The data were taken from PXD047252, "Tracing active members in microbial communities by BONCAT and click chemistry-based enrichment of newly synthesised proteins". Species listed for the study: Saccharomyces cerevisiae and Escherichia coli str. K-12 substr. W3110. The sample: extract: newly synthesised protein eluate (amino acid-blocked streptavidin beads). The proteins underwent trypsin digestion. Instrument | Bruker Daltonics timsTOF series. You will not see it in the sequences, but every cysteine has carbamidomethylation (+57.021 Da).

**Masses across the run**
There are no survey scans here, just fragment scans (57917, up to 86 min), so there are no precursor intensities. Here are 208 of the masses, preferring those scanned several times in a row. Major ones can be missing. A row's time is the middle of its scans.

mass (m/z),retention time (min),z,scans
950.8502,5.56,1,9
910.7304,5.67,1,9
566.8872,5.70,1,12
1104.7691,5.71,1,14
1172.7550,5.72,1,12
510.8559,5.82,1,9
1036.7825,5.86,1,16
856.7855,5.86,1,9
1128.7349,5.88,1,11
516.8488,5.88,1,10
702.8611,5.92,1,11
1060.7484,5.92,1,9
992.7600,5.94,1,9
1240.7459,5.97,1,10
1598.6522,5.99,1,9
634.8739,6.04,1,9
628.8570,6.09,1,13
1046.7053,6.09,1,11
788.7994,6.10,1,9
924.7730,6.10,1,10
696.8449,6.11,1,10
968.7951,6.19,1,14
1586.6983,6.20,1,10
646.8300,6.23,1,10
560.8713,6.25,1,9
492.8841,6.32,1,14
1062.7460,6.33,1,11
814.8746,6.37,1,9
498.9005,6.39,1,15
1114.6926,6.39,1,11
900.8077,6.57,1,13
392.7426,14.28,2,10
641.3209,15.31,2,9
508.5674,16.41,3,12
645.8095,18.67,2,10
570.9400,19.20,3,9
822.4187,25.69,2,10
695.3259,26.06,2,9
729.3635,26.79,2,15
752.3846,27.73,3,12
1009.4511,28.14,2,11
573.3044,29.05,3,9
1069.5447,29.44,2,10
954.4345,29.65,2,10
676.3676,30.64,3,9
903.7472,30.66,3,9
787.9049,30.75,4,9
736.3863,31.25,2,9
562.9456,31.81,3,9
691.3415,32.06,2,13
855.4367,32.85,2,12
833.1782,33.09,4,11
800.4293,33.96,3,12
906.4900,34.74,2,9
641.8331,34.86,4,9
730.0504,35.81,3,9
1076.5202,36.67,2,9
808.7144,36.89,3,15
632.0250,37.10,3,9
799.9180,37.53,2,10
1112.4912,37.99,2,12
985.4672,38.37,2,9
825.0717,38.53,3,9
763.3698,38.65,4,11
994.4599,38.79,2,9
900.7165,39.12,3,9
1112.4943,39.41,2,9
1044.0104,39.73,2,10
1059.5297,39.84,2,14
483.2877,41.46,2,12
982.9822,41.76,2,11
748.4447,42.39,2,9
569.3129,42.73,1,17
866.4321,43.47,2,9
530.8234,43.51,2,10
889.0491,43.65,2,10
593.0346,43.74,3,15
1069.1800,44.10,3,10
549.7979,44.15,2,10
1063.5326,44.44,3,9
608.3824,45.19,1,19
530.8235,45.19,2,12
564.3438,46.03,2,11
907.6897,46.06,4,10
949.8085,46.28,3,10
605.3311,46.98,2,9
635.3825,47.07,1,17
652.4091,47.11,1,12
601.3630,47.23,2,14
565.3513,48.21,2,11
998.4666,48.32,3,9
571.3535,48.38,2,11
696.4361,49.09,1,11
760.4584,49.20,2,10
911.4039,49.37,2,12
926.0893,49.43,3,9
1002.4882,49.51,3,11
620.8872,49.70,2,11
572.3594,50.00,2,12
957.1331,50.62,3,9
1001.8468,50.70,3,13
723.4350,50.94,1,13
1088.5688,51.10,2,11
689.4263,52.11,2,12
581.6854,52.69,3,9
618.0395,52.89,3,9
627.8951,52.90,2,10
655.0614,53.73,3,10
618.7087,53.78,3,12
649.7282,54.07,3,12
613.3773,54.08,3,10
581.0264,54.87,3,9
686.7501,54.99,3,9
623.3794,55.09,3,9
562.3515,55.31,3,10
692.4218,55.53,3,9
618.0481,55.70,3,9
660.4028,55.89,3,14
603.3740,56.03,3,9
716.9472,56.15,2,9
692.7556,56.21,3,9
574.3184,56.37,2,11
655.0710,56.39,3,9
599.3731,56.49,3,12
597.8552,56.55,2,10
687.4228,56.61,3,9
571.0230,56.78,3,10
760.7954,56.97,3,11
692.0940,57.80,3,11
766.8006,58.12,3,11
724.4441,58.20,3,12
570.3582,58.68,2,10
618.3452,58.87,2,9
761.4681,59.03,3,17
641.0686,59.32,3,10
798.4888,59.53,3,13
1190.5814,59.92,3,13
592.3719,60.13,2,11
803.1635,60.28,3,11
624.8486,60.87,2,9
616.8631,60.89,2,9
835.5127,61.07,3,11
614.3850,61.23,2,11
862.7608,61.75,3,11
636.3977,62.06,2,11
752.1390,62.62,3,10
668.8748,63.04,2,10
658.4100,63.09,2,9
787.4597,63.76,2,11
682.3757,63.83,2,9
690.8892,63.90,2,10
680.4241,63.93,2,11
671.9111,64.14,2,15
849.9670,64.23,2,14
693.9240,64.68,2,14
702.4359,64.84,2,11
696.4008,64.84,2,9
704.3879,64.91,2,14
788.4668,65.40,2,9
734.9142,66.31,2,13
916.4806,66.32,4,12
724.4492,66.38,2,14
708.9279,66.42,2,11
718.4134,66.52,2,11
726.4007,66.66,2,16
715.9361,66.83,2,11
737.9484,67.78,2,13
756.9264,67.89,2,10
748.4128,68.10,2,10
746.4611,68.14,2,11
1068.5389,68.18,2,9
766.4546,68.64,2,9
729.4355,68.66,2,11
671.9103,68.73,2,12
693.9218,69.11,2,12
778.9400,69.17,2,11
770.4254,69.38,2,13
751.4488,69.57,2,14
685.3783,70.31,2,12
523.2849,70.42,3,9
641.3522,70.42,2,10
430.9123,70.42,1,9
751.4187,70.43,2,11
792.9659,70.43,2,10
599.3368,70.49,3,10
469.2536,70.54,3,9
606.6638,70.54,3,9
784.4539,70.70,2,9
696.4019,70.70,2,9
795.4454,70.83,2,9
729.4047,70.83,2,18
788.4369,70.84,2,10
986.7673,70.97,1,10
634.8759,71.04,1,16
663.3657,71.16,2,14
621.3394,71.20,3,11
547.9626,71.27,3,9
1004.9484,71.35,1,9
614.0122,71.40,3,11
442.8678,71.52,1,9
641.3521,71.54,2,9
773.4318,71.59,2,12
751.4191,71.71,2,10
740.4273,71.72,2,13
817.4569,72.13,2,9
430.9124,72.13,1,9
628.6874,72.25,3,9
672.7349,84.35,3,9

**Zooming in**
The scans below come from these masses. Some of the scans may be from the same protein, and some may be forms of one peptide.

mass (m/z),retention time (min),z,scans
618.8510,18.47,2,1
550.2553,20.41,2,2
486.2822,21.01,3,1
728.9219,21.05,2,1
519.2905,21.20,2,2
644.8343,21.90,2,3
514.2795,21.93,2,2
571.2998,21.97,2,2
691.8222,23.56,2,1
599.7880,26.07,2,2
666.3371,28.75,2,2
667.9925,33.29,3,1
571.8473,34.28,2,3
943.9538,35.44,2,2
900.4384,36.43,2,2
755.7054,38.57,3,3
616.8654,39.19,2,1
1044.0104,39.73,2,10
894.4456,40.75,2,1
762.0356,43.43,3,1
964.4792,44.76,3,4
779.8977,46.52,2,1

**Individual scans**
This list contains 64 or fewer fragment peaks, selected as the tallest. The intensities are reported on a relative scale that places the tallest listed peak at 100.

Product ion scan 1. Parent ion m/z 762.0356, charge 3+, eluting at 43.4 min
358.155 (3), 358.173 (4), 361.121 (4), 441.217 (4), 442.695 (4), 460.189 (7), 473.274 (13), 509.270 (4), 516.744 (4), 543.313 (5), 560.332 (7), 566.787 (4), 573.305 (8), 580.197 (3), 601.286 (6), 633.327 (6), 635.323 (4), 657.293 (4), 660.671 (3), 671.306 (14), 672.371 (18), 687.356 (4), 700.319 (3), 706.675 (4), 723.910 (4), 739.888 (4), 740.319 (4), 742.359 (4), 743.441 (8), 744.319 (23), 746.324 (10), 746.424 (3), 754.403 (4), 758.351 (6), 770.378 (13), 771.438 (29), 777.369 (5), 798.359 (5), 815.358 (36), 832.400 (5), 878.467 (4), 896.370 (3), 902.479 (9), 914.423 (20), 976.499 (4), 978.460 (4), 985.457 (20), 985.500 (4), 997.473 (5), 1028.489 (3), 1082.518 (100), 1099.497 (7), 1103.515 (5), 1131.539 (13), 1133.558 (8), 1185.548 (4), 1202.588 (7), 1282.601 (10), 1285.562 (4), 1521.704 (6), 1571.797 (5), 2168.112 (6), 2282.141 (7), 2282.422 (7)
Top candidate: VPYIAQVMNDAPAVASTDYMK
Estimated confidence: 0.99
Annotation: 441.217: y3, 473.274: b4, 573.305: internal PYIAQ, 657.293: y5, 672.371: b6, 743.441: a7, 744.319: y6, 754.403: b7-NH3, 771.438: b7, 798.359: y15-NH3 2+, 815.358: y7, 902.479: b8, 914.423: y8, 985.457: y9, 1082.518: y10, 1131.539: b10, 1185.548: b11-NH3, 1202.588: b11, 1282.601: b12-NH3

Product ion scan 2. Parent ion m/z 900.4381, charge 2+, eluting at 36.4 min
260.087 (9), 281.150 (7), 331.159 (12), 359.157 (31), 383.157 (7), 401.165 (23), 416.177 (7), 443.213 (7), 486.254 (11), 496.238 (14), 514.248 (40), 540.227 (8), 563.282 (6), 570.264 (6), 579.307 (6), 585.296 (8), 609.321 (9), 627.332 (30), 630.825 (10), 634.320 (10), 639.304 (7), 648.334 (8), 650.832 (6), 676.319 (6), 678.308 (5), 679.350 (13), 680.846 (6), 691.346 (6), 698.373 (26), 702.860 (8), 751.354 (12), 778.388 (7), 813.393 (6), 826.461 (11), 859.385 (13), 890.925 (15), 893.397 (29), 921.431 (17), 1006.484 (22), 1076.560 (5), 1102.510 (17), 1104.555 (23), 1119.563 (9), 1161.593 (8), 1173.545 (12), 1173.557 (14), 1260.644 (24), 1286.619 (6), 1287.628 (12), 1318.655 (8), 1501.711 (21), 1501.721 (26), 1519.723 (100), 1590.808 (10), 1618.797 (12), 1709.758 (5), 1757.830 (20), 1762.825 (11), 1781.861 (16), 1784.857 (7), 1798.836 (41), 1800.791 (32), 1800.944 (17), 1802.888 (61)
Top candidate: EAAEILAKDYGVGSDVY
Estimated confidence: 0.99
Annotation: 260.087: internal GSD, 281.150: y2, 359.157: internal VGSD, 383.157: b4-H2O, 401.165: b4, 486.254: a5, 496.238: b5-H2O, 514.248: b5, 540.227: y5, 609.321: b6-H2O, 627.332: b6, 630.825: b12 2+, 639.304: y6, 650.832: b13-NH3 2+, 678.308: y7-H2O, 691.346: y13-H2O 2+, 698.373: b7, 702.860: b14 2+, 751.354: b15-H2O 2+, 826.461: b8, 859.385: y8, 1076.560: a10, 1102.510: y10, 1104.555: b10, 1161.593: b11, 1173.545: y11, 1260.644: b12, 1286.619: y12, 1501.721: b15-H2O, 1519.723: b15, 1590.808: a16, 1618.797: b16

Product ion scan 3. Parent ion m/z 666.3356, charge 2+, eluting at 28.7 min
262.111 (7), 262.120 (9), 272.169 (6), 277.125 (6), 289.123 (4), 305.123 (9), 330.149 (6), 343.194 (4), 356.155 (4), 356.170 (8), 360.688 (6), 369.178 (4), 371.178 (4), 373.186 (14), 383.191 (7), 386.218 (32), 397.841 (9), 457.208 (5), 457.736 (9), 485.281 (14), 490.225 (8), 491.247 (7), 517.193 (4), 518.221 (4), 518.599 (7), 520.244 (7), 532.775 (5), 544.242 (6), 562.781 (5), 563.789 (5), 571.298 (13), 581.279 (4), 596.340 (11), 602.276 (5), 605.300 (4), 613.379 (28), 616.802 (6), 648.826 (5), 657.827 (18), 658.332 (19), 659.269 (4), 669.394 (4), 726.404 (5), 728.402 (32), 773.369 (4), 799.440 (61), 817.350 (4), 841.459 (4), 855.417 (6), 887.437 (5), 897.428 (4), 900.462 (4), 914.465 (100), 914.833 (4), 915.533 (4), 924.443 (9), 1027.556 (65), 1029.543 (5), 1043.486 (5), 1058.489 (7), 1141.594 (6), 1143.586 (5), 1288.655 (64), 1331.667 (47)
Top candidate: (carb)-FNIDADKVNPR
Estimated confidence: 0.85
Annotation: 272.169: y2, 277.125: a2, 305.123: b2, 343.194: internal DKV, 386.218: y3, 457.736: y8 2+, 485.281: y4, 562.781: y10-NH3 2+, 571.298: y10 2+, 596.340: y5-NH3, 613.379: y5, 657.827: prec-NH3 2+, 658.332: prec-NH3 2+ M+1, 728.402: y6, 799.440: y7, 897.428: y8-NH3, 914.465: y8, 1027.556: y9, 1043.486: b9-NH3, 1141.594: y10, 1331.667: prec

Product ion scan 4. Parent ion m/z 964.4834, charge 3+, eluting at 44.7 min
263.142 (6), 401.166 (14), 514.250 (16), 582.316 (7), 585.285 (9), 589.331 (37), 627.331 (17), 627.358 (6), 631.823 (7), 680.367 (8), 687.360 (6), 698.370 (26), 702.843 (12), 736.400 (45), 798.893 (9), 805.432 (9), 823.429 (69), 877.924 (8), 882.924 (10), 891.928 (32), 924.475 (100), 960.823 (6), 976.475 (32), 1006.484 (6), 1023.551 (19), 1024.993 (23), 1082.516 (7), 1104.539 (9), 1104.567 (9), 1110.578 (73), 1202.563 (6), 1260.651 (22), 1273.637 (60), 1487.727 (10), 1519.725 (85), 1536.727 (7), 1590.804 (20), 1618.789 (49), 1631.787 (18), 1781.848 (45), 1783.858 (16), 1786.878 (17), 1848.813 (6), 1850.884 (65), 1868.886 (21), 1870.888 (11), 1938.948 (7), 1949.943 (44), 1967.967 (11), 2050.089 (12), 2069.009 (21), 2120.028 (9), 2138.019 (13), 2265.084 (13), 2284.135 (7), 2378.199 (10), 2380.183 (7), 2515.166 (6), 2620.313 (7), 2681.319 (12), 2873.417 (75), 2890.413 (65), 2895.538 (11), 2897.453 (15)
Against scan 2, the neutral mass is about 1091.57 Da heavier. Recurring here: scan 2's b5, b6, b7, b10, b12, b14 2+, b15 and b16. Shifted by that mass: scan 2's y5 to 1631.787 (y15 here), y11 to 2265.084 (y21 here), y12 to 2378.199 (y22 here).
Top candidate: EAAEILAKDYGVGSDVYSVTSFTELAR
Estimated confidence: 0.95
Annotation: 401.166: b4, 514.250: b5, 589.331: y5, 627.331: b6, 680.367: b7-H2O, 698.370: b7, 702.843: b14 2+, 736.400: y6, 805.432: y7-H2O, 823.429: y7, 882.924: b17-NH3 2+, 924.475: y8, 1023.551: y9, 1024.993: y19-NH3 2+, 1104.567: b10, 1110.578: y10, 1202.563: b23 2+, 1260.651: b12, 1273.637: y11, 1487.727: y13, 1519.725: b15, 1590.804: a16, 1618.789: b16, 1631.787: y15, 1781.848: b17, 1850.884: b18-H2O, 1868.886: b18, 1949.943: b19-H2O, 1967.967: b19, 2069.009: b20, 2138.019: b21-H2O, 2265.084: y21, 2378.199: y22, 2515.166: b24-H2O, 2620.313: y24

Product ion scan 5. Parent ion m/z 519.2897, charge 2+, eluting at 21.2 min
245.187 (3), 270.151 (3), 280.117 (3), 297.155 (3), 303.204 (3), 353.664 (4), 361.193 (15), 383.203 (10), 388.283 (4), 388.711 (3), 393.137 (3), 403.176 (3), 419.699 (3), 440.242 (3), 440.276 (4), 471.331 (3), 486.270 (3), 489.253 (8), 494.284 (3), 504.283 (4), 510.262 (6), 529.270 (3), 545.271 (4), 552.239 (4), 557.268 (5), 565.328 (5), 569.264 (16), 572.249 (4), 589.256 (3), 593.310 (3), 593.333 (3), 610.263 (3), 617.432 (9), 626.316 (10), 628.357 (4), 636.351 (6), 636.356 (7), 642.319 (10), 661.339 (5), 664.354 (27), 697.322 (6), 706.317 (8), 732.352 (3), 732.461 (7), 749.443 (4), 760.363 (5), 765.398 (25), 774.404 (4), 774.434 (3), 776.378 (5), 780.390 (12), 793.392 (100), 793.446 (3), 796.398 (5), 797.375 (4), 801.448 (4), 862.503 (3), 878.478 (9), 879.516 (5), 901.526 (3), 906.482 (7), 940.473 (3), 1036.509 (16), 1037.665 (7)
Top candidate: HVREAAEIL
Estimated confidence: 0.95
Annotation: 245.187: y2, 593.310: b5, 636.356: a6, 664.354: b6, 765.398: a7, 793.392: b7, 801.448: y7, 906.482: b8

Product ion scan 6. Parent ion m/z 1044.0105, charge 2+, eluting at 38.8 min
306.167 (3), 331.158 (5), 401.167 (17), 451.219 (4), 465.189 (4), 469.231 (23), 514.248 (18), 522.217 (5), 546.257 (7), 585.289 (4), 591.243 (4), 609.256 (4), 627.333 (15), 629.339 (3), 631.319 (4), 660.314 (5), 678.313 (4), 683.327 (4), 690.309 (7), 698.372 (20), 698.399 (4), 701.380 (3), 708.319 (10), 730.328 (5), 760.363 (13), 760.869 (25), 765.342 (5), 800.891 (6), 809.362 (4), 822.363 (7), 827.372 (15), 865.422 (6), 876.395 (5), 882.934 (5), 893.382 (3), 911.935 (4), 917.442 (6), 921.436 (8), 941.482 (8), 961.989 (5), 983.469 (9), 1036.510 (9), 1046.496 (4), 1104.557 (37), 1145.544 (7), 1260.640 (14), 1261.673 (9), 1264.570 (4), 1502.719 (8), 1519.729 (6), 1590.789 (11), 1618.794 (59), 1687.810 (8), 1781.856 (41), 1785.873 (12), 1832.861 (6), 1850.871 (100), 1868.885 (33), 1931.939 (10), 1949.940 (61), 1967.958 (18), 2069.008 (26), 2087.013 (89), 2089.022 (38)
Compared with scan 2, the neutral mass is about 287.14 Da heavier. Recurring here: that scan's b4, b5, b6, b7, b10, b12, b15 and b16. Moved by the same mass: scan 2's y5 to 827.372 (y8 here).
Top candidate: EAAEILAKDYGVGSDVYSVT
Estimated confidence: 0.95
Annotation: 306.167: y3, 401.167: b4, 451.219: y4-H2O, 469.231: y4, 514.248: b5, 627.333: b6, 683.327: y6, 698.372: b7, 760.363: b15 2+, 800.891: b16-H2O 2+, 809.362: y8-H2O, 827.372: y8, 941.482: b9, 983.469: y10, 1104.557: b10, 1260.640: b12, 1502.719: b15-NH3, 1519.729: b15, 1618.794: b16, 1781.856: b17, 1850.871: b18-H2O, 1868.885: b18, 1949.940: b19-H2O, 1967.958: b19, 2087.013: prec

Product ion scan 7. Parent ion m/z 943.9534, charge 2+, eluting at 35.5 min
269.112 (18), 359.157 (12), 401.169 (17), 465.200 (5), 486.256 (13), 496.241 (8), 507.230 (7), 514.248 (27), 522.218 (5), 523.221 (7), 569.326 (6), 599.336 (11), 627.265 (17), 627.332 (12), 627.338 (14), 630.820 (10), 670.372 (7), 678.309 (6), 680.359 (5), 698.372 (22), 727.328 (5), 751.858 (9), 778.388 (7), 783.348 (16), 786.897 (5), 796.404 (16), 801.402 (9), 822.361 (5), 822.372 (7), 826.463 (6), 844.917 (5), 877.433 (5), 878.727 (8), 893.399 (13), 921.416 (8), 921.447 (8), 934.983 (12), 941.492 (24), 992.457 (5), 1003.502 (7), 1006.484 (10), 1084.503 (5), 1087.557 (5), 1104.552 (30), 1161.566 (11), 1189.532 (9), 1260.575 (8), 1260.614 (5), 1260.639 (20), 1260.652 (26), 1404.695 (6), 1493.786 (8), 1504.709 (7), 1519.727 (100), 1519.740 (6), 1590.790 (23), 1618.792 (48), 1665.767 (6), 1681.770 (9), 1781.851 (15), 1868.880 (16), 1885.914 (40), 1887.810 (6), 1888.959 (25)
Against scan 2, this peptide measures about 87.03 Da heavier. The peaks in common include scan 2's b6, b7, b8, b10, b12, b12 2+, b15 and b16. Moved by the same mass: that scan's y5 to 627.265 (y6 here), y10 to 1189.532 (y11 here), y11 to 1260.575 (y12 here).
Top candidate: EAAEILAKDYGVGSDVYS
Estimated confidence: 0.99
Annotation: 269.112: y2, 359.157: internal VGSD, 401.169: b4, 465.200: y4-H2O, 486.256: a5, 496.241: b5-H2O, 514.248: b5, 599.336: a6, 627.265: y6, 627.332: b6, 630.820: b12 2+, 670.372: a7, 680.359: b7-H2O, 698.372: b7, 751.858: b15-NH3 2+, 783.348: y8, 826.463: b8, 941.492: b9, 1104.552: b10, 1161.566: b11, 1189.532: y11, 1260.575: y12, 1260.652: b12, 1404.695: b14, 1519.727: b15, 1590.790: a16, 1618.792: b16, 1781.851: b17

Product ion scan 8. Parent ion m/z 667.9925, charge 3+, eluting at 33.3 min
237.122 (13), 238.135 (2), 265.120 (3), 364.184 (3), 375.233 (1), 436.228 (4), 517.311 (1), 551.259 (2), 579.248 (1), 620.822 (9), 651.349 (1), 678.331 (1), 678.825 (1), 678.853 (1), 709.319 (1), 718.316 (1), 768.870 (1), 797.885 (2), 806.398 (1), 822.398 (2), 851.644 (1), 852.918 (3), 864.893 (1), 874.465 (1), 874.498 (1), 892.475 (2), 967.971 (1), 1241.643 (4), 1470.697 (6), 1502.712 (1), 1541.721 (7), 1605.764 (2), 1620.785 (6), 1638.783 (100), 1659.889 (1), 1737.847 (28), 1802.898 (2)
Top candidate: TYVPADDYRVLGTDGFGR
Estimated confidence: 0.99
Annotation: 237.122: a2, 265.120: b2, 364.184: b3, 436.228: y4, 551.259: y5, 620.822: y11 2+, 678.331: y12 2+, 709.319: y7, 718.316: internal PADDYR, 822.398: y8, 1470.697: y13, 1541.721: y14, 1605.764: b15-H2O, 1620.785: y15-H2O, 1638.783: y15, 1737.847: y16

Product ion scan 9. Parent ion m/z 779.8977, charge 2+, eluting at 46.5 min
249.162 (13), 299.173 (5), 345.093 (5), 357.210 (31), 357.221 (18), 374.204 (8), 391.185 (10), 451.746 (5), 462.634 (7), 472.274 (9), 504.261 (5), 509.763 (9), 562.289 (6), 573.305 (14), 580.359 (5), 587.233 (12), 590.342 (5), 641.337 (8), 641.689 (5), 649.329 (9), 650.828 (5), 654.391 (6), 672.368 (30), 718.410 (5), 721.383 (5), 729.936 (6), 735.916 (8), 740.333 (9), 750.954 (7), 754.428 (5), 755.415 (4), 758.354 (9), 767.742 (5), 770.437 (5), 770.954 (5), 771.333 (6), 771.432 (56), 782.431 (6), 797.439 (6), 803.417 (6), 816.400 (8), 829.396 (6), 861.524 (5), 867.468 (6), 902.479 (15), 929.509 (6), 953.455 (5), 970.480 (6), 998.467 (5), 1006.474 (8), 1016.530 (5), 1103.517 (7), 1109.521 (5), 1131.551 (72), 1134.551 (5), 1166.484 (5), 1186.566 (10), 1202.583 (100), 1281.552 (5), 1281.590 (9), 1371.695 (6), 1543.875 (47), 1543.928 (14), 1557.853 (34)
Against scan 1, the neutral mass is about 725.30 Da lighter. Shared peaks include scan 1's b6, b7, b8, b10 and b11. Shifted by that mass: scan 1's y10 to 357.210 (y4 here).
Top candidate: VPYIAQVMNDAPAVA
Estimated confidence: 0.90
Annotation: 357.210: y4, 374.204: internal PYI, 573.305: internal PYIAQ, 672.368: b6, 754.428: b7-NH3, 771.333: y8-NH3, 771.432: b7, 902.479: b8, 998.467: y10-NH3, 1016.530: b9, 1131.551: b10, 1202.583: b11

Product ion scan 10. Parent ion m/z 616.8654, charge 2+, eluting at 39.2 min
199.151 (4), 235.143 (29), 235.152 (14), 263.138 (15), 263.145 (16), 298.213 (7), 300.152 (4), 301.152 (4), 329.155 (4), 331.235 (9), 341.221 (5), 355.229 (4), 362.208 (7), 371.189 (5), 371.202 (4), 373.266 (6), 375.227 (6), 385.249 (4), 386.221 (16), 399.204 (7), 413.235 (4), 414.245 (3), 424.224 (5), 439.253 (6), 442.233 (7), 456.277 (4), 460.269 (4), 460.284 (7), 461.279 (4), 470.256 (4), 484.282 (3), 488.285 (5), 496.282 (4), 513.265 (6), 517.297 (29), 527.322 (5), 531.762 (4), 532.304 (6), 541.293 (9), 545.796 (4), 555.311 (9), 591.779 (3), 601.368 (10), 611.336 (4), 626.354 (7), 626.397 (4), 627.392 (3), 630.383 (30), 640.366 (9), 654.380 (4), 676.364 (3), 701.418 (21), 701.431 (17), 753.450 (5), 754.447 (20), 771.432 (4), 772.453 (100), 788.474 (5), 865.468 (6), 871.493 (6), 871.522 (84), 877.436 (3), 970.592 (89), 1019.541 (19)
Top candidate: YVVVAALGELAK
Estimated confidence: 0.99
Annotation: 235.143: a2, 263.138: b2, 298.213: internal VVV, 331.235: y3, 362.208: b3, 371.189: internal ALGE, 413.235: internal LGEL, 460.284: y4, 461.279: b4, 517.297: y5, 532.304: b5, 630.383: y6, 701.418: y7, 754.447: y8-H2O, 772.453: y8, 871.522: y9, 970.592: y10

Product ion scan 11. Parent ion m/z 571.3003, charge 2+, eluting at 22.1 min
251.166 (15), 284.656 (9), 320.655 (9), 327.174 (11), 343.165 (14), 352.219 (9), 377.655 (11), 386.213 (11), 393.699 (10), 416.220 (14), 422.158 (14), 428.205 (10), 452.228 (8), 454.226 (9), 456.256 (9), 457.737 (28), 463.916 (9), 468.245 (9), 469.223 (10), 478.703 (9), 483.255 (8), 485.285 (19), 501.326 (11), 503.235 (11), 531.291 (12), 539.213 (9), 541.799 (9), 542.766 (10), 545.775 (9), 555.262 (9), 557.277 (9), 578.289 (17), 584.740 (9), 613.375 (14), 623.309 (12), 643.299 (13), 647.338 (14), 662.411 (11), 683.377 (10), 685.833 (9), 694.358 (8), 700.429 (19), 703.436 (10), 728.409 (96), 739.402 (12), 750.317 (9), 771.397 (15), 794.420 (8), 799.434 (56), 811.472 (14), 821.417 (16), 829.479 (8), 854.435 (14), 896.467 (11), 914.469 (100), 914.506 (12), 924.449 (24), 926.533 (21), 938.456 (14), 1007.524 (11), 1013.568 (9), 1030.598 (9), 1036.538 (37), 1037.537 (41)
Compared with scan 3, the neutral mass is about 190.07 Da lighter. Recurring here: scan 3's y3, y4, y5, y6, y7, y8 and y8 2+.
Top candidate: NIDADKVNPR
Estimated confidence: 0.99
Annotation: 320.655: b6-NH3 2+, 343.165: b3, 386.213: y3, 457.737: y8 2+, 485.285: y4, 613.375: y5, 728.409: y6, 799.434: y7, 896.467: y8-H2O, 914.469: y8

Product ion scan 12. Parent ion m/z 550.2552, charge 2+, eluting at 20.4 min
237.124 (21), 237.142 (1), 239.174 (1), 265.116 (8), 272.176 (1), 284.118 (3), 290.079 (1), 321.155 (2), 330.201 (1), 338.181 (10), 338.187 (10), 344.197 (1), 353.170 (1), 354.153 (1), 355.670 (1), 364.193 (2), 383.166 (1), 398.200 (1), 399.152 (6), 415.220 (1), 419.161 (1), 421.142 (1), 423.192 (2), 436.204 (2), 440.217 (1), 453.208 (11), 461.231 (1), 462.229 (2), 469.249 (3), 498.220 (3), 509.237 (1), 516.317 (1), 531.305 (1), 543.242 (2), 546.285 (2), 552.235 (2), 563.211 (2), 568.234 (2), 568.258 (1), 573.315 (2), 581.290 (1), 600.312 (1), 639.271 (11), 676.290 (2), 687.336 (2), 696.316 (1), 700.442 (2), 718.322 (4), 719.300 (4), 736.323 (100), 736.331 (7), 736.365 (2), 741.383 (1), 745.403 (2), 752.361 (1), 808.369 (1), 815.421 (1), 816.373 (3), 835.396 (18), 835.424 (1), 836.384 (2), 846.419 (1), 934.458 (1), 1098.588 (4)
Against scan 8, the neutral mass is about 902.46 Da lighter. Shared peaks include that scan's b2. Shifted by that mass: that scan's y13 to 568.234 (y4 here), y14 to 639.271 (y5 here), y15 to 736.323 (y6 here), y16 to 835.396 (y7 here).
Top candidate: TYVPADDYR
Estimated confidence: 0.99
Annotation: 237.124: a2, 265.116: b2, 321.155: y2-NH3, 338.181: y2, 399.152: internal PADD, 453.208: y3, 568.234: y4, 639.271: y5, 719.300: y6-NH3, 736.323: y6, 835.396: y7

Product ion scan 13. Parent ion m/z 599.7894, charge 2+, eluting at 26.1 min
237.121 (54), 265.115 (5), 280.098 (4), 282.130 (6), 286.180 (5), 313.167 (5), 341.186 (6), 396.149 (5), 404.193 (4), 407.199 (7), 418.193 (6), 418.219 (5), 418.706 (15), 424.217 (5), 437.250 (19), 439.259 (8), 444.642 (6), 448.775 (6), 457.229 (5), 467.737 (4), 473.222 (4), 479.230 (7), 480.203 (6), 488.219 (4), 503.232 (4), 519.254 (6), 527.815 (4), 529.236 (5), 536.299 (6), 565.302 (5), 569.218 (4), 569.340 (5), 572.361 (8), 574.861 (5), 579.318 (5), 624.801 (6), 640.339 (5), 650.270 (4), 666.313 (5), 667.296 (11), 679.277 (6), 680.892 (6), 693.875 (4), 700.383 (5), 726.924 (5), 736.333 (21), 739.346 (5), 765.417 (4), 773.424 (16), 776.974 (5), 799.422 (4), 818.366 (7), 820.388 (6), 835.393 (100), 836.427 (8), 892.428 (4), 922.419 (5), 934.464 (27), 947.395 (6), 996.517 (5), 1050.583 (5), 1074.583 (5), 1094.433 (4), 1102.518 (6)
Top candidate: TYVPADDYRV
Estimated confidence: 0.45
Annotation: 237.121: a2, 265.115: b2, 418.193: y7 2+, 437.250: y3, 467.737: y8 2+, 650.270: y5-NH3, 667.296: y5, 818.366: y7-NH3, 835.393: y7, 934.464: y8

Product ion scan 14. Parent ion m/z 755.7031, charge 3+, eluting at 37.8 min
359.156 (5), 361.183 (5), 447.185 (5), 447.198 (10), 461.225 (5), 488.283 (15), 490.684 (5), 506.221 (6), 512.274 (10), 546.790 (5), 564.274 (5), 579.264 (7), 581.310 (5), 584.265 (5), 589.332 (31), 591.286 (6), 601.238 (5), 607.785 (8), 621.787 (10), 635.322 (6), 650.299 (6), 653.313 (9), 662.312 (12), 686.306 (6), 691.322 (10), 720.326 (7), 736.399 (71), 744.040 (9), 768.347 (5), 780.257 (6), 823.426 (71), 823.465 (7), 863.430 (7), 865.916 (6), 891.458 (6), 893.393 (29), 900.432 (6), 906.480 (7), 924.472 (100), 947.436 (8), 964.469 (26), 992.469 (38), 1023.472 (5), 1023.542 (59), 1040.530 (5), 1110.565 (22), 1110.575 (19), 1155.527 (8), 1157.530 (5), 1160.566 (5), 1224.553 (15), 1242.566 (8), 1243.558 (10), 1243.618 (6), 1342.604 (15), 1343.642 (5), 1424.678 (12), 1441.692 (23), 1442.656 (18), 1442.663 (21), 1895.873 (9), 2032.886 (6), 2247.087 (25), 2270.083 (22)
Compared with scan 4, the neutral mass is about 626.34 Da lighter. Shared peaks include scan 4's y5, y6, y7, y8, y9 and y10. Shifted by that mass: that scan's b15 to 893.393 (b9 here), b16 to 992.469 (b10 here), b17 to 1155.527 (b11 here), b18 to 1242.566 (b12 here), b20 to 1442.663 (b14 here).
Top candidate: AKDYGVGSDVYSVTSFTELAR
Estimated confidence: 0.90
Annotation: 359.156: internal VGSD, 447.198: b9 2+, 488.283: y4, 512.274: y9 2+, 546.790: y10-H2O 2+, 589.332: y5, 621.787: b12 2+, 662.312: b13-H2O 2+, 736.399: y6, 823.426: y7, 893.393: b9, 906.480: y8-H2O, 924.472: y8, 964.469: a10, 992.469: b10, 1023.542: y9, 1110.575: y10, 1155.527: b11, 1224.553: b12-H2O, 1242.566: b12, 1243.558: b12 M+1, 1424.678: b14-H2O, 1442.663: b14

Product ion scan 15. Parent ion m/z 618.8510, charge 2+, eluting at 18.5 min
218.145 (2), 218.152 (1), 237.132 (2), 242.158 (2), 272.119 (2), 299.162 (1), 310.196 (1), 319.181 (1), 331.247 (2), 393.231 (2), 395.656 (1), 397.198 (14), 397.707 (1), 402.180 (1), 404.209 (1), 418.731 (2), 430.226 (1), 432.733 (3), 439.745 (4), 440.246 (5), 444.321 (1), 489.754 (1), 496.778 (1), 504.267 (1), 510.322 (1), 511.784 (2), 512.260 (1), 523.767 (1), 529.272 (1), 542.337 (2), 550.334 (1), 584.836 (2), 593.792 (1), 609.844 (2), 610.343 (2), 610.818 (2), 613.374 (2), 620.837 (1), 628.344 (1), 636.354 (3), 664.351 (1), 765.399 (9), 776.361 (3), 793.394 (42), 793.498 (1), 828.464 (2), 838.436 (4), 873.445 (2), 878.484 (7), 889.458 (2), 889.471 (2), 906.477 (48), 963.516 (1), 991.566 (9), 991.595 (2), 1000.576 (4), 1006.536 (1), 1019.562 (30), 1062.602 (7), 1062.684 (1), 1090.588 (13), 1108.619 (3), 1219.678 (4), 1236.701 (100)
Against scan 5, this peptide measures about 199.12 Da heavier. The peaks in common include scan 5's b6, b7 and b8. Shifted by that mass: scan 5's y2 to 444.321 (y4 here), y7 to 1000.576 (y9 here).
Top candidate: HVREAAEILAK
Estimated confidence: 0.99
Annotation: 218.152: y2, 237.132: b2, 393.231: b3, 397.198: b7 2+, 444.321: y4, 504.267: b4-H2O, 550.334: y10 2+, 609.844: prec-H2O 2+, 610.343: prec-NH3 2+, 636.354: a6, 664.351: b6, 765.399: a7, 776.361: b7-NH3, 793.394: b7, 878.484: a8, 889.458: b8-NH3, 906.477: b8, 991.566: a9, 1000.576: y9, 1019.562: b9, 1062.602: a10, 1090.588: b10, 1236.701: prec

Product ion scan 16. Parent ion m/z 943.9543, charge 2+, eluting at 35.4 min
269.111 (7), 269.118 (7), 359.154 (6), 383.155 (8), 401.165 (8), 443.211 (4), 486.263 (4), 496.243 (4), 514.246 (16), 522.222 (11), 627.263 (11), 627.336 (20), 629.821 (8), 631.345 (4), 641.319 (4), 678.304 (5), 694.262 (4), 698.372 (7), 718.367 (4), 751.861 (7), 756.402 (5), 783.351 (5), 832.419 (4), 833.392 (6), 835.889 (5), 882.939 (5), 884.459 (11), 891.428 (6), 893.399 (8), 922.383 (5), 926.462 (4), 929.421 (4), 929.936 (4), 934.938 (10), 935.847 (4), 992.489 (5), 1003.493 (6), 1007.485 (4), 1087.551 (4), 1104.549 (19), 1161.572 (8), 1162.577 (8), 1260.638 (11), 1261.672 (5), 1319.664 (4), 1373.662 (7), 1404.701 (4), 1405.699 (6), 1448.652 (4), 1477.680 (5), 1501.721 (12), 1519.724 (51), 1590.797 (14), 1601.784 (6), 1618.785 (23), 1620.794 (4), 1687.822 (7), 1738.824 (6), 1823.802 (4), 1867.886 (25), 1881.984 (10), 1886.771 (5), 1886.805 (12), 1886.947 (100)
Same precursor as scan 7 and at about the same time. The peaks in common include scan 7's b11, b12, b14, b15, b16, y2, y6 and y8.
Top candidate: EAAEILAKDYGVGSDVYS
Estimated confidence: 0.99
Annotation: 269.111: y2, 359.154: internal VGSD, 383.155: b4-H2O, 401.165: b4, 496.243: b5-H2O, 514.246: b5, 627.263: y6, 627.336: b6, 698.372: b7, 751.861: b15-NH3 2+, 783.351: y8, 891.428: b17 2+, 934.938: prec-H2O 2+, 1087.551: b10-NH3, 1104.549: b10, 1161.572: b11, 1162.577: b11 M+1, 1260.638: b12, 1373.662: y13, 1404.701: b14, 1405.699: b14 M+1, 1501.721: b15-H2O, 1519.724: b15, 1590.797: a16, 1601.784: b16-NH3, 1618.785: b16

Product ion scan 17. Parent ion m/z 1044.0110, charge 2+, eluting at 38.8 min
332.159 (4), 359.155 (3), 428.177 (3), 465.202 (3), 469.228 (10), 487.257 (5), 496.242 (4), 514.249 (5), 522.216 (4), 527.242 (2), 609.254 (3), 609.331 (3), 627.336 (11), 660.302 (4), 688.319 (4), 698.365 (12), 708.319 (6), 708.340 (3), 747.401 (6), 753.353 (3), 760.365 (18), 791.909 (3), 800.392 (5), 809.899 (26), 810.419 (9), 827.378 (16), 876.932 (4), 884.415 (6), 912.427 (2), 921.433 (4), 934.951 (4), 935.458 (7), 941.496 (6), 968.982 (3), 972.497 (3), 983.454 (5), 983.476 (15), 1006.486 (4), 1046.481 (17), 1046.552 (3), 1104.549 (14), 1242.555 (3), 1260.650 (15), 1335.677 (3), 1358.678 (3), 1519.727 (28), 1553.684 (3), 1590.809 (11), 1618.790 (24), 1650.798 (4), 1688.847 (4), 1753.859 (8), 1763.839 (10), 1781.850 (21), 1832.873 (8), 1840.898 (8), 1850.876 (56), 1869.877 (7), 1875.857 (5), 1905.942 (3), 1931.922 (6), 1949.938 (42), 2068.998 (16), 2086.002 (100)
Same precursor as scan 6 and at about the same time. Recurring here: scan 6's b12, b15, b15 2+, b16, b17, y4, y8 and y10.
Top candidate: EAAEILAKDYGVGSDVYSVT
Estimated confidence: 0.99
Annotation: 359.155: internal VGSD, 469.228: y4, 496.242: b5-H2O, 514.249: b5, 609.331: b6-H2O, 627.336: b6, 698.365: b7, 760.365: b15 2+, 809.899: b16 2+, 827.378: y8, 934.951: b18 2+, 935.458: y18-NH3 2+, 941.496: b9, 983.476: y10, 1104.549: b10, 1260.650: b12, 1519.727: b15, 1618.790: b16, 1753.859: a17, 1763.839: b17-H2O, 1781.850: b17, 1850.876: b18-H2O, 1869.877: y18-NH3, 1949.938: b19-H2O

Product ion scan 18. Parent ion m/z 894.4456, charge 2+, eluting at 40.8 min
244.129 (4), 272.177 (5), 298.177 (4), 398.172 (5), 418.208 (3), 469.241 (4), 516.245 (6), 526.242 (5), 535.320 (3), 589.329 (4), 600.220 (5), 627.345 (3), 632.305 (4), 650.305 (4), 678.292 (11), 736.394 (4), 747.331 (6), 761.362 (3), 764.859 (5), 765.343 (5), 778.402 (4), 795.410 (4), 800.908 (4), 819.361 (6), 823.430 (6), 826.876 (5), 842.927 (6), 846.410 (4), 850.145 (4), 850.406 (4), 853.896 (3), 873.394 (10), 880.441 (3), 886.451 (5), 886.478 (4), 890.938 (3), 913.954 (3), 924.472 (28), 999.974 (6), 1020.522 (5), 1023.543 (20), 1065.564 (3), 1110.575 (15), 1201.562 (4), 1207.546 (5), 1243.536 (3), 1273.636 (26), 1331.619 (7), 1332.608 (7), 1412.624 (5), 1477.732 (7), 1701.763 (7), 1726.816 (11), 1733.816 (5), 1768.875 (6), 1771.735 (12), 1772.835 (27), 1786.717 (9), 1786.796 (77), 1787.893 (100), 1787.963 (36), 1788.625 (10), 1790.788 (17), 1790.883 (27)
Against scan 14, the neutral mass is about 477.21 Da lighter. Recurring here: scan 14's y5, y6, y7, y8, y9 and y10. Moved by the same mass: scan 14's b12 to 765.343 (b8 here).
Top candidate: GVGSDVYSVTSFTELAR
Estimated confidence: 0.90
Annotation: 589.329: y5, 736.394: y6, 747.331: b8-H2O, 765.343: b8, 823.430: y7, 924.472: y8, 1023.543: y9, 1110.575: y10, 1273.636: y11

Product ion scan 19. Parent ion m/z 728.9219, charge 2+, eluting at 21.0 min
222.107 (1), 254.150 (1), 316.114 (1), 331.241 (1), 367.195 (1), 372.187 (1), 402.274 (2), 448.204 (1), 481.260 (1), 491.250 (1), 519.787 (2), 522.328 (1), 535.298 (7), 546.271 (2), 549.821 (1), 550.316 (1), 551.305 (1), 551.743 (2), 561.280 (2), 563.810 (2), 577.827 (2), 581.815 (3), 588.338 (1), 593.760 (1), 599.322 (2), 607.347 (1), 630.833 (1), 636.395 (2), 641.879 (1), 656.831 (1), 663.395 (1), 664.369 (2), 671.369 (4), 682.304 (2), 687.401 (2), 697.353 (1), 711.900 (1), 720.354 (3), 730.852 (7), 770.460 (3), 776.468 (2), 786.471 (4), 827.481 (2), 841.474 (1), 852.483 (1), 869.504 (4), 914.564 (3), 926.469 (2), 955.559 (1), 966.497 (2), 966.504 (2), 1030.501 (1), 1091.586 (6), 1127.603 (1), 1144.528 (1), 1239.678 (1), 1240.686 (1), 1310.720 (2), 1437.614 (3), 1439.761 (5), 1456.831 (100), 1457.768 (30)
Top candidate: GEIDKKVVADAIAK
Estimated confidence: 0.90
Annotation: 402.274: y4, 519.787: b10-NH3 2+, 563.810: b11 2+, 588.338: y6, 671.369: b6, 687.401: y7, 786.471: y8, 852.483: b8-NH3, 869.504: b8, 914.564: y9, 1239.678: b12, 1240.686: b12 M+1, 1310.720: b13, 1456.831: prec

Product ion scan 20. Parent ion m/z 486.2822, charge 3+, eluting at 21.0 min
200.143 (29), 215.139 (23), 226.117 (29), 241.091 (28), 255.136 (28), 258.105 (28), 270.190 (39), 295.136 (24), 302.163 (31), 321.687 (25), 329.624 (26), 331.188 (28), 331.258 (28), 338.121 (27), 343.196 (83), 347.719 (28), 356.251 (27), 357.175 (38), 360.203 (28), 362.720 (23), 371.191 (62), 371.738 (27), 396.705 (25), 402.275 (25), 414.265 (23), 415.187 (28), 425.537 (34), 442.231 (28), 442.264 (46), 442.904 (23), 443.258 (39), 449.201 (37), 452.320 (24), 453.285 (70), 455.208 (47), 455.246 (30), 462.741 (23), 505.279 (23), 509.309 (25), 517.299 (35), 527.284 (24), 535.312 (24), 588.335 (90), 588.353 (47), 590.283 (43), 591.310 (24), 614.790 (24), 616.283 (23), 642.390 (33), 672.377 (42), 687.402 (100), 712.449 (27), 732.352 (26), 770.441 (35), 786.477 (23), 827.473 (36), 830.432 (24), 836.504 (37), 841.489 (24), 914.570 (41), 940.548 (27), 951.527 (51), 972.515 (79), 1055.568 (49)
Same neutral mass as scan 19, in a different charge state and at about the same time. Recurring here: that scan's y4, y6, y7, y8 and y9.
Top candidate: GEIDKKVVADAIAK
Estimated confidence: 0.99
Annotation: 357.175: internal VADA, 371.191: internal ADAI, 402.275: y4, 415.187: b4, 517.299: y5, 588.335: y6, 687.402: y7, 770.441: b7, 786.477: y8, 914.570: y9, 940.548: b9, 1055.568: b10

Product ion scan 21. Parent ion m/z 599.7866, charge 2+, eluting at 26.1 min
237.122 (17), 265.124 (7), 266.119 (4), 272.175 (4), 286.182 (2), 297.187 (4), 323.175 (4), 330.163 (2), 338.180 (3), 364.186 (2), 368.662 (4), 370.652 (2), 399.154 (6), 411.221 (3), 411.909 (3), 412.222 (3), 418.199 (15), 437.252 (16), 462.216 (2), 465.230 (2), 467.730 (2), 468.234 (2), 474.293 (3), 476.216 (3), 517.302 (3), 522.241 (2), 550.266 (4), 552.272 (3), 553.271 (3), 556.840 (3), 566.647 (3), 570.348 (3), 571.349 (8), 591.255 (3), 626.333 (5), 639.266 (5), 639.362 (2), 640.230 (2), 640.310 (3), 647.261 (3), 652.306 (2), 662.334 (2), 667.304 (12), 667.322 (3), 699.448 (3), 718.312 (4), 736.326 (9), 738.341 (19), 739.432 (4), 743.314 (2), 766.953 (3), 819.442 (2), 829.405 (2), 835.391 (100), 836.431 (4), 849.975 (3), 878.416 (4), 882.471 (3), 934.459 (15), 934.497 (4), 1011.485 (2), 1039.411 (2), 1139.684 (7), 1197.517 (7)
Compared with scan 12, this peptide measures about 99.06 Da heavier. Moved by the same mass: that scan's b2 to 364.186 (b3 here), y2 to 437.252 (y3 here), y3 to 552.272 (y4 here), y4 to 667.304 (y5 here), y5 to 738.341 (y6 here).
Top candidate: TYVPADDYRV
Estimated confidence: 0.99
Annotation: 237.122: a2, 364.186: b3, 418.199: y7 2+, 437.252: y3, 467.730: y8 2+, 468.234: y8 2+ M+1, 552.272: y4, 667.304: y5, 718.312: internal PADDYR, 738.341: y6, 835.391: y7, 934.459: y8

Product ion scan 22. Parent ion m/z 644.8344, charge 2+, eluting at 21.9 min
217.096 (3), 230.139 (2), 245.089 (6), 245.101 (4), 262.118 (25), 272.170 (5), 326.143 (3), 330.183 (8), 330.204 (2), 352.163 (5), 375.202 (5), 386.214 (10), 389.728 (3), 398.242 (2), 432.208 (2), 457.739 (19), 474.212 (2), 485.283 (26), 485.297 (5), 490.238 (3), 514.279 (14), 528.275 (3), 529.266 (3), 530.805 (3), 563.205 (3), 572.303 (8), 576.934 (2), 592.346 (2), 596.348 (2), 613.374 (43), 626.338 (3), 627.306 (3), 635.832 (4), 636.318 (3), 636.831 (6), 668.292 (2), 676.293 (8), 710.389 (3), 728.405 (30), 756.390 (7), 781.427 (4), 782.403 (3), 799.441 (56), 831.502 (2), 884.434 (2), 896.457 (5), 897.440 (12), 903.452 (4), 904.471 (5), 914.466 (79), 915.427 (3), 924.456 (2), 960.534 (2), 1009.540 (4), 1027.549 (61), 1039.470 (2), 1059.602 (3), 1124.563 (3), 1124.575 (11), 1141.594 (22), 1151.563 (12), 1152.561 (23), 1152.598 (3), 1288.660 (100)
Compared with scan 3, the neutral mass is about 43.00 Da lighter. Recurring here: that scan's y4, y5, y6, y7, y8, y8 2+, y9 and y10. Moved by the same mass: that scan's b2 to 262.118.
Top candidate: FNIDADKVNPR
Estimated confidence: 0.99
Annotation: 245.089: b2-NH3, 262.118: b2, 272.170: y2, 375.202: b3, 386.214: y3, 457.739: y8 2+, 485.283: y4, 514.279: y9 2+, 596.348: y5-NH3, 613.374: y5, 635.832: prec-H2O 2+, 636.318: prec-NH3 2+, 676.293: b6, 710.389: y6-H2O, 728.405: y6, 781.427: y7-H2O, 799.441: y7, 896.457: y8-H2O, 897.440: y8-NH3, 903.452: b8, 914.466: y8, 1009.540: y9-H2O, 1027.549: y9, 1124.575: y10-NH3, 1141.594: y10, 1288.660: prec

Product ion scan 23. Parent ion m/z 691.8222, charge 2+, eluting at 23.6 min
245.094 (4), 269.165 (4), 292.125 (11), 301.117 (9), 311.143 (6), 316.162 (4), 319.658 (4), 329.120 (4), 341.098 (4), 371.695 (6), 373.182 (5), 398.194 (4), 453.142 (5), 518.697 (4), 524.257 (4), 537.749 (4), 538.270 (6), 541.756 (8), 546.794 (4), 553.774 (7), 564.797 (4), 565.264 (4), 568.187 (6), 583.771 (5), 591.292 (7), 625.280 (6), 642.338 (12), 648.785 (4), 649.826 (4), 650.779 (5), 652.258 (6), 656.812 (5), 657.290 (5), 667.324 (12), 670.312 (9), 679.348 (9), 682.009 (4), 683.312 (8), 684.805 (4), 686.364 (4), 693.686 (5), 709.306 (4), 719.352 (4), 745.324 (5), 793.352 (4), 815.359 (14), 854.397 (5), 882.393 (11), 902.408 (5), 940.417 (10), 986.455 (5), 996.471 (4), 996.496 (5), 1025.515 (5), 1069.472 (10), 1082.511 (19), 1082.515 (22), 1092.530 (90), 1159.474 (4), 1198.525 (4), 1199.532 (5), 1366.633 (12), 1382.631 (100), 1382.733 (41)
Top candidate: no confident match

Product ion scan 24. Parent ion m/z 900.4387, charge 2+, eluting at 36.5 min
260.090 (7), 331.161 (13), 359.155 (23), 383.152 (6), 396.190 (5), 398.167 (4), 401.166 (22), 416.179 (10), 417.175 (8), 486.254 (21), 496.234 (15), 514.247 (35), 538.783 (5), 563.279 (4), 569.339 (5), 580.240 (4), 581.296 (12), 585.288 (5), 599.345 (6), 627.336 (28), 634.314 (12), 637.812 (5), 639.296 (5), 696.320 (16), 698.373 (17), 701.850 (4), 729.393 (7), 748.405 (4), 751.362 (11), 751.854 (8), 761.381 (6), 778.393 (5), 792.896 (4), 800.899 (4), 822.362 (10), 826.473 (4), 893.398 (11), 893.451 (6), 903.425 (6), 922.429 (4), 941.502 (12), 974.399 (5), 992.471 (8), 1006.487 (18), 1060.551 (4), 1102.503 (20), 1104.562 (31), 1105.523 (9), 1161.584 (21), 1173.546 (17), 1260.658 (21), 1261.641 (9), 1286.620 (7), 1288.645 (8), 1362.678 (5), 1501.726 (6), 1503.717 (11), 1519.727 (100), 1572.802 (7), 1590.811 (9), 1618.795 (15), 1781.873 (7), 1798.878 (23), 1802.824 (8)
Same precursor as scan 2 and at about the same time. Shared peaks include scan 2's b11, b12, b15, b16, y6, y10, y11 and y12.
Top candidate: EAAEILAKDYGVGSDVY
Estimated confidence: 0.99
Annotation: 260.090: internal GSD, 359.155: internal VGSD, 383.152: b4-H2O, 401.166: b4, 486.254: a5, 496.234: b5-H2O, 514.247: b5, 581.296: b11 2+, 599.345: a6, 627.336: b6, 639.296: y6, 696.320: y7, 698.373: b7, 751.362: b15-H2O 2+, 751.854: b15-NH3 2+, 800.899: b16-H2O 2+, 826.473: b8, 941.502: b9, 974.399: y9, 1102.503: y10, 1104.562: b10, 1161.584: b11, 1173.546: y11, 1260.658: b12, 1286.620: y12, 1501.726: b15-H2O, 1519.727: b15, 1590.811: a16, 1618.795: b16

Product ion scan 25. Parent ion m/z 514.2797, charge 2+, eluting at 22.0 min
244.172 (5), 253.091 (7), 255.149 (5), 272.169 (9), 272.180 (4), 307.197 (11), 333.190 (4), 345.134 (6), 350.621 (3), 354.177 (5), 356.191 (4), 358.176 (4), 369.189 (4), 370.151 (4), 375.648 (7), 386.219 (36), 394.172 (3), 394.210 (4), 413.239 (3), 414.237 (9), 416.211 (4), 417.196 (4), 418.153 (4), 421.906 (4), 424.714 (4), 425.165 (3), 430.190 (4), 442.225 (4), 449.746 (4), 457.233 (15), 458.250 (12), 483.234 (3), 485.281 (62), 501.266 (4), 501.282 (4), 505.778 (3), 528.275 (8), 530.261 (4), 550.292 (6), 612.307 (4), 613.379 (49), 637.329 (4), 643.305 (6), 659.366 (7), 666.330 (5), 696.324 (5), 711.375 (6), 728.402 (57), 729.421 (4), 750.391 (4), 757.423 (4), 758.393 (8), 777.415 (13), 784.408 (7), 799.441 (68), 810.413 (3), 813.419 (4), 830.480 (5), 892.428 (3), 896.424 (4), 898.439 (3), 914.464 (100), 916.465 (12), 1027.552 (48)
Against scan 11, the neutral mass is about 114.04 Da lighter. The peaks in common include that scan's y3, y4, y5, y6, y7 and y8.
Top candidate: IDADKVNPR
Estimated confidence: 0.99
Annotation: 255.149: y2-NH3, 272.169: y2, 307.197: y5 2+, 356.191: y6-NH3 2+, 369.189: y3-NH3, 386.219: y3, 414.237: internal ADKV, 430.190: internal DADK, 485.281: y4, 613.379: y5, 711.375: y6-NH3, 728.402: y6, 799.441: y7, 914.464: y8, 1027.552: prec

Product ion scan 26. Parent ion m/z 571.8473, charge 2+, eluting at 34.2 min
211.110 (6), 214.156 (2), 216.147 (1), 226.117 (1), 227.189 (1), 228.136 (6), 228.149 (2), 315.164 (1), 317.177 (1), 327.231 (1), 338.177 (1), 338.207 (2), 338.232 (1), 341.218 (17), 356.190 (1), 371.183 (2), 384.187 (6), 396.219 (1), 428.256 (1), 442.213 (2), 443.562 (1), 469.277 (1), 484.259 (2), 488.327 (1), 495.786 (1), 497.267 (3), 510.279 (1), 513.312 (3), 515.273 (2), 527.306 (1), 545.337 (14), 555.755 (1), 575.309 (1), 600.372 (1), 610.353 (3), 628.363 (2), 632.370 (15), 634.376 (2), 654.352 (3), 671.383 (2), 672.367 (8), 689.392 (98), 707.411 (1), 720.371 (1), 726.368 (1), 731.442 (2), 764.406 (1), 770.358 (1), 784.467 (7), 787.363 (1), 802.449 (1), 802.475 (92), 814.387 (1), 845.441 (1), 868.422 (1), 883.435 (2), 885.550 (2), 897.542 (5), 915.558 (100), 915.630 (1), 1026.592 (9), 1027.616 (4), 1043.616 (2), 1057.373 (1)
Top candidate: VQLLGSGSILR
Estimated confidence: 0.99
Annotation: 211.110: b2-NH3, 228.136: b2, 315.164: internal LGSG, 341.218: b3, 513.312: y10-H2O 2+, 545.337: y5, 632.370: y6, 671.383: y7-H2O, 672.367: y7-NH3, 689.392: y7, 784.467: y8-H2O, 802.475: y8, 897.542: y9-H2O, 915.558: y9, 1026.592: y10-NH3, 1043.616: y10

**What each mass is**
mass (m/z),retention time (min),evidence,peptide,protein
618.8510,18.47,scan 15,HVREAAEILAK,aceE
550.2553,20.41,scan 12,TYVPADDYR,aceE
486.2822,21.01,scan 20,GEIDKKVVADAIAK,aceE
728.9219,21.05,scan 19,GEIDKKVVADAIAK,aceE
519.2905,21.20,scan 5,HVREAAEIL,aceE
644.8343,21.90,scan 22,FNIDADKVNPR,aceE
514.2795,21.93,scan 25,IDADKVNPR,aceE
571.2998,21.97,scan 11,NIDADKVNPR,aceE
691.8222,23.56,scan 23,unknown,-
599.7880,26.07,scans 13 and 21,TYVPADDYRV,aceE
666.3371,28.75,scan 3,(carb)-FNIDADKVNPR,aceE
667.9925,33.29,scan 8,TYVPADDYRVLGTDGFGR,aceE
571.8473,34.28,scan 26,VQLLGSGSILR,aceE
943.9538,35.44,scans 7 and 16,EAAEILAKDYGVGSDVYS,aceE
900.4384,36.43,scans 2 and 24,EAAEILAKDYGVGSDVY,aceE
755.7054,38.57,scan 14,AKDYGVGSDVYSVTSFTELAR,aceE
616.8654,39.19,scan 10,YVVVAALGELAK,aceE
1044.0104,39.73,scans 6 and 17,EAAEILAKDYGVGSDVYSVT,aceE
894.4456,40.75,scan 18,GVGSDVYSVTSFTELAR,aceE
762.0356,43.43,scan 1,VPYIAQVMNDAPAVASTDYMK,aceE
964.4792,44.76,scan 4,EAAEILAKDYGVGSDVYSVTSFTELAR,aceE
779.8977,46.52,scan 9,VPYIAQVMNDAPAVA,aceE

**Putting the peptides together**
- Scans 1, 2, 3, 4, 5, 6, 7, 8, 9, 10, 11, 12, 14, 15, 16, 17, 18, 19, 20, 21, 22, 24, 25 and 26: 19 peptides of Pyruvate dehydrogenase E1 component (aceE, P0AFG9). These scans cover residues 727-767, 786-806, 814-831, 848-859 and 861-885 of its 887 residues. Scan 13 may belong here too.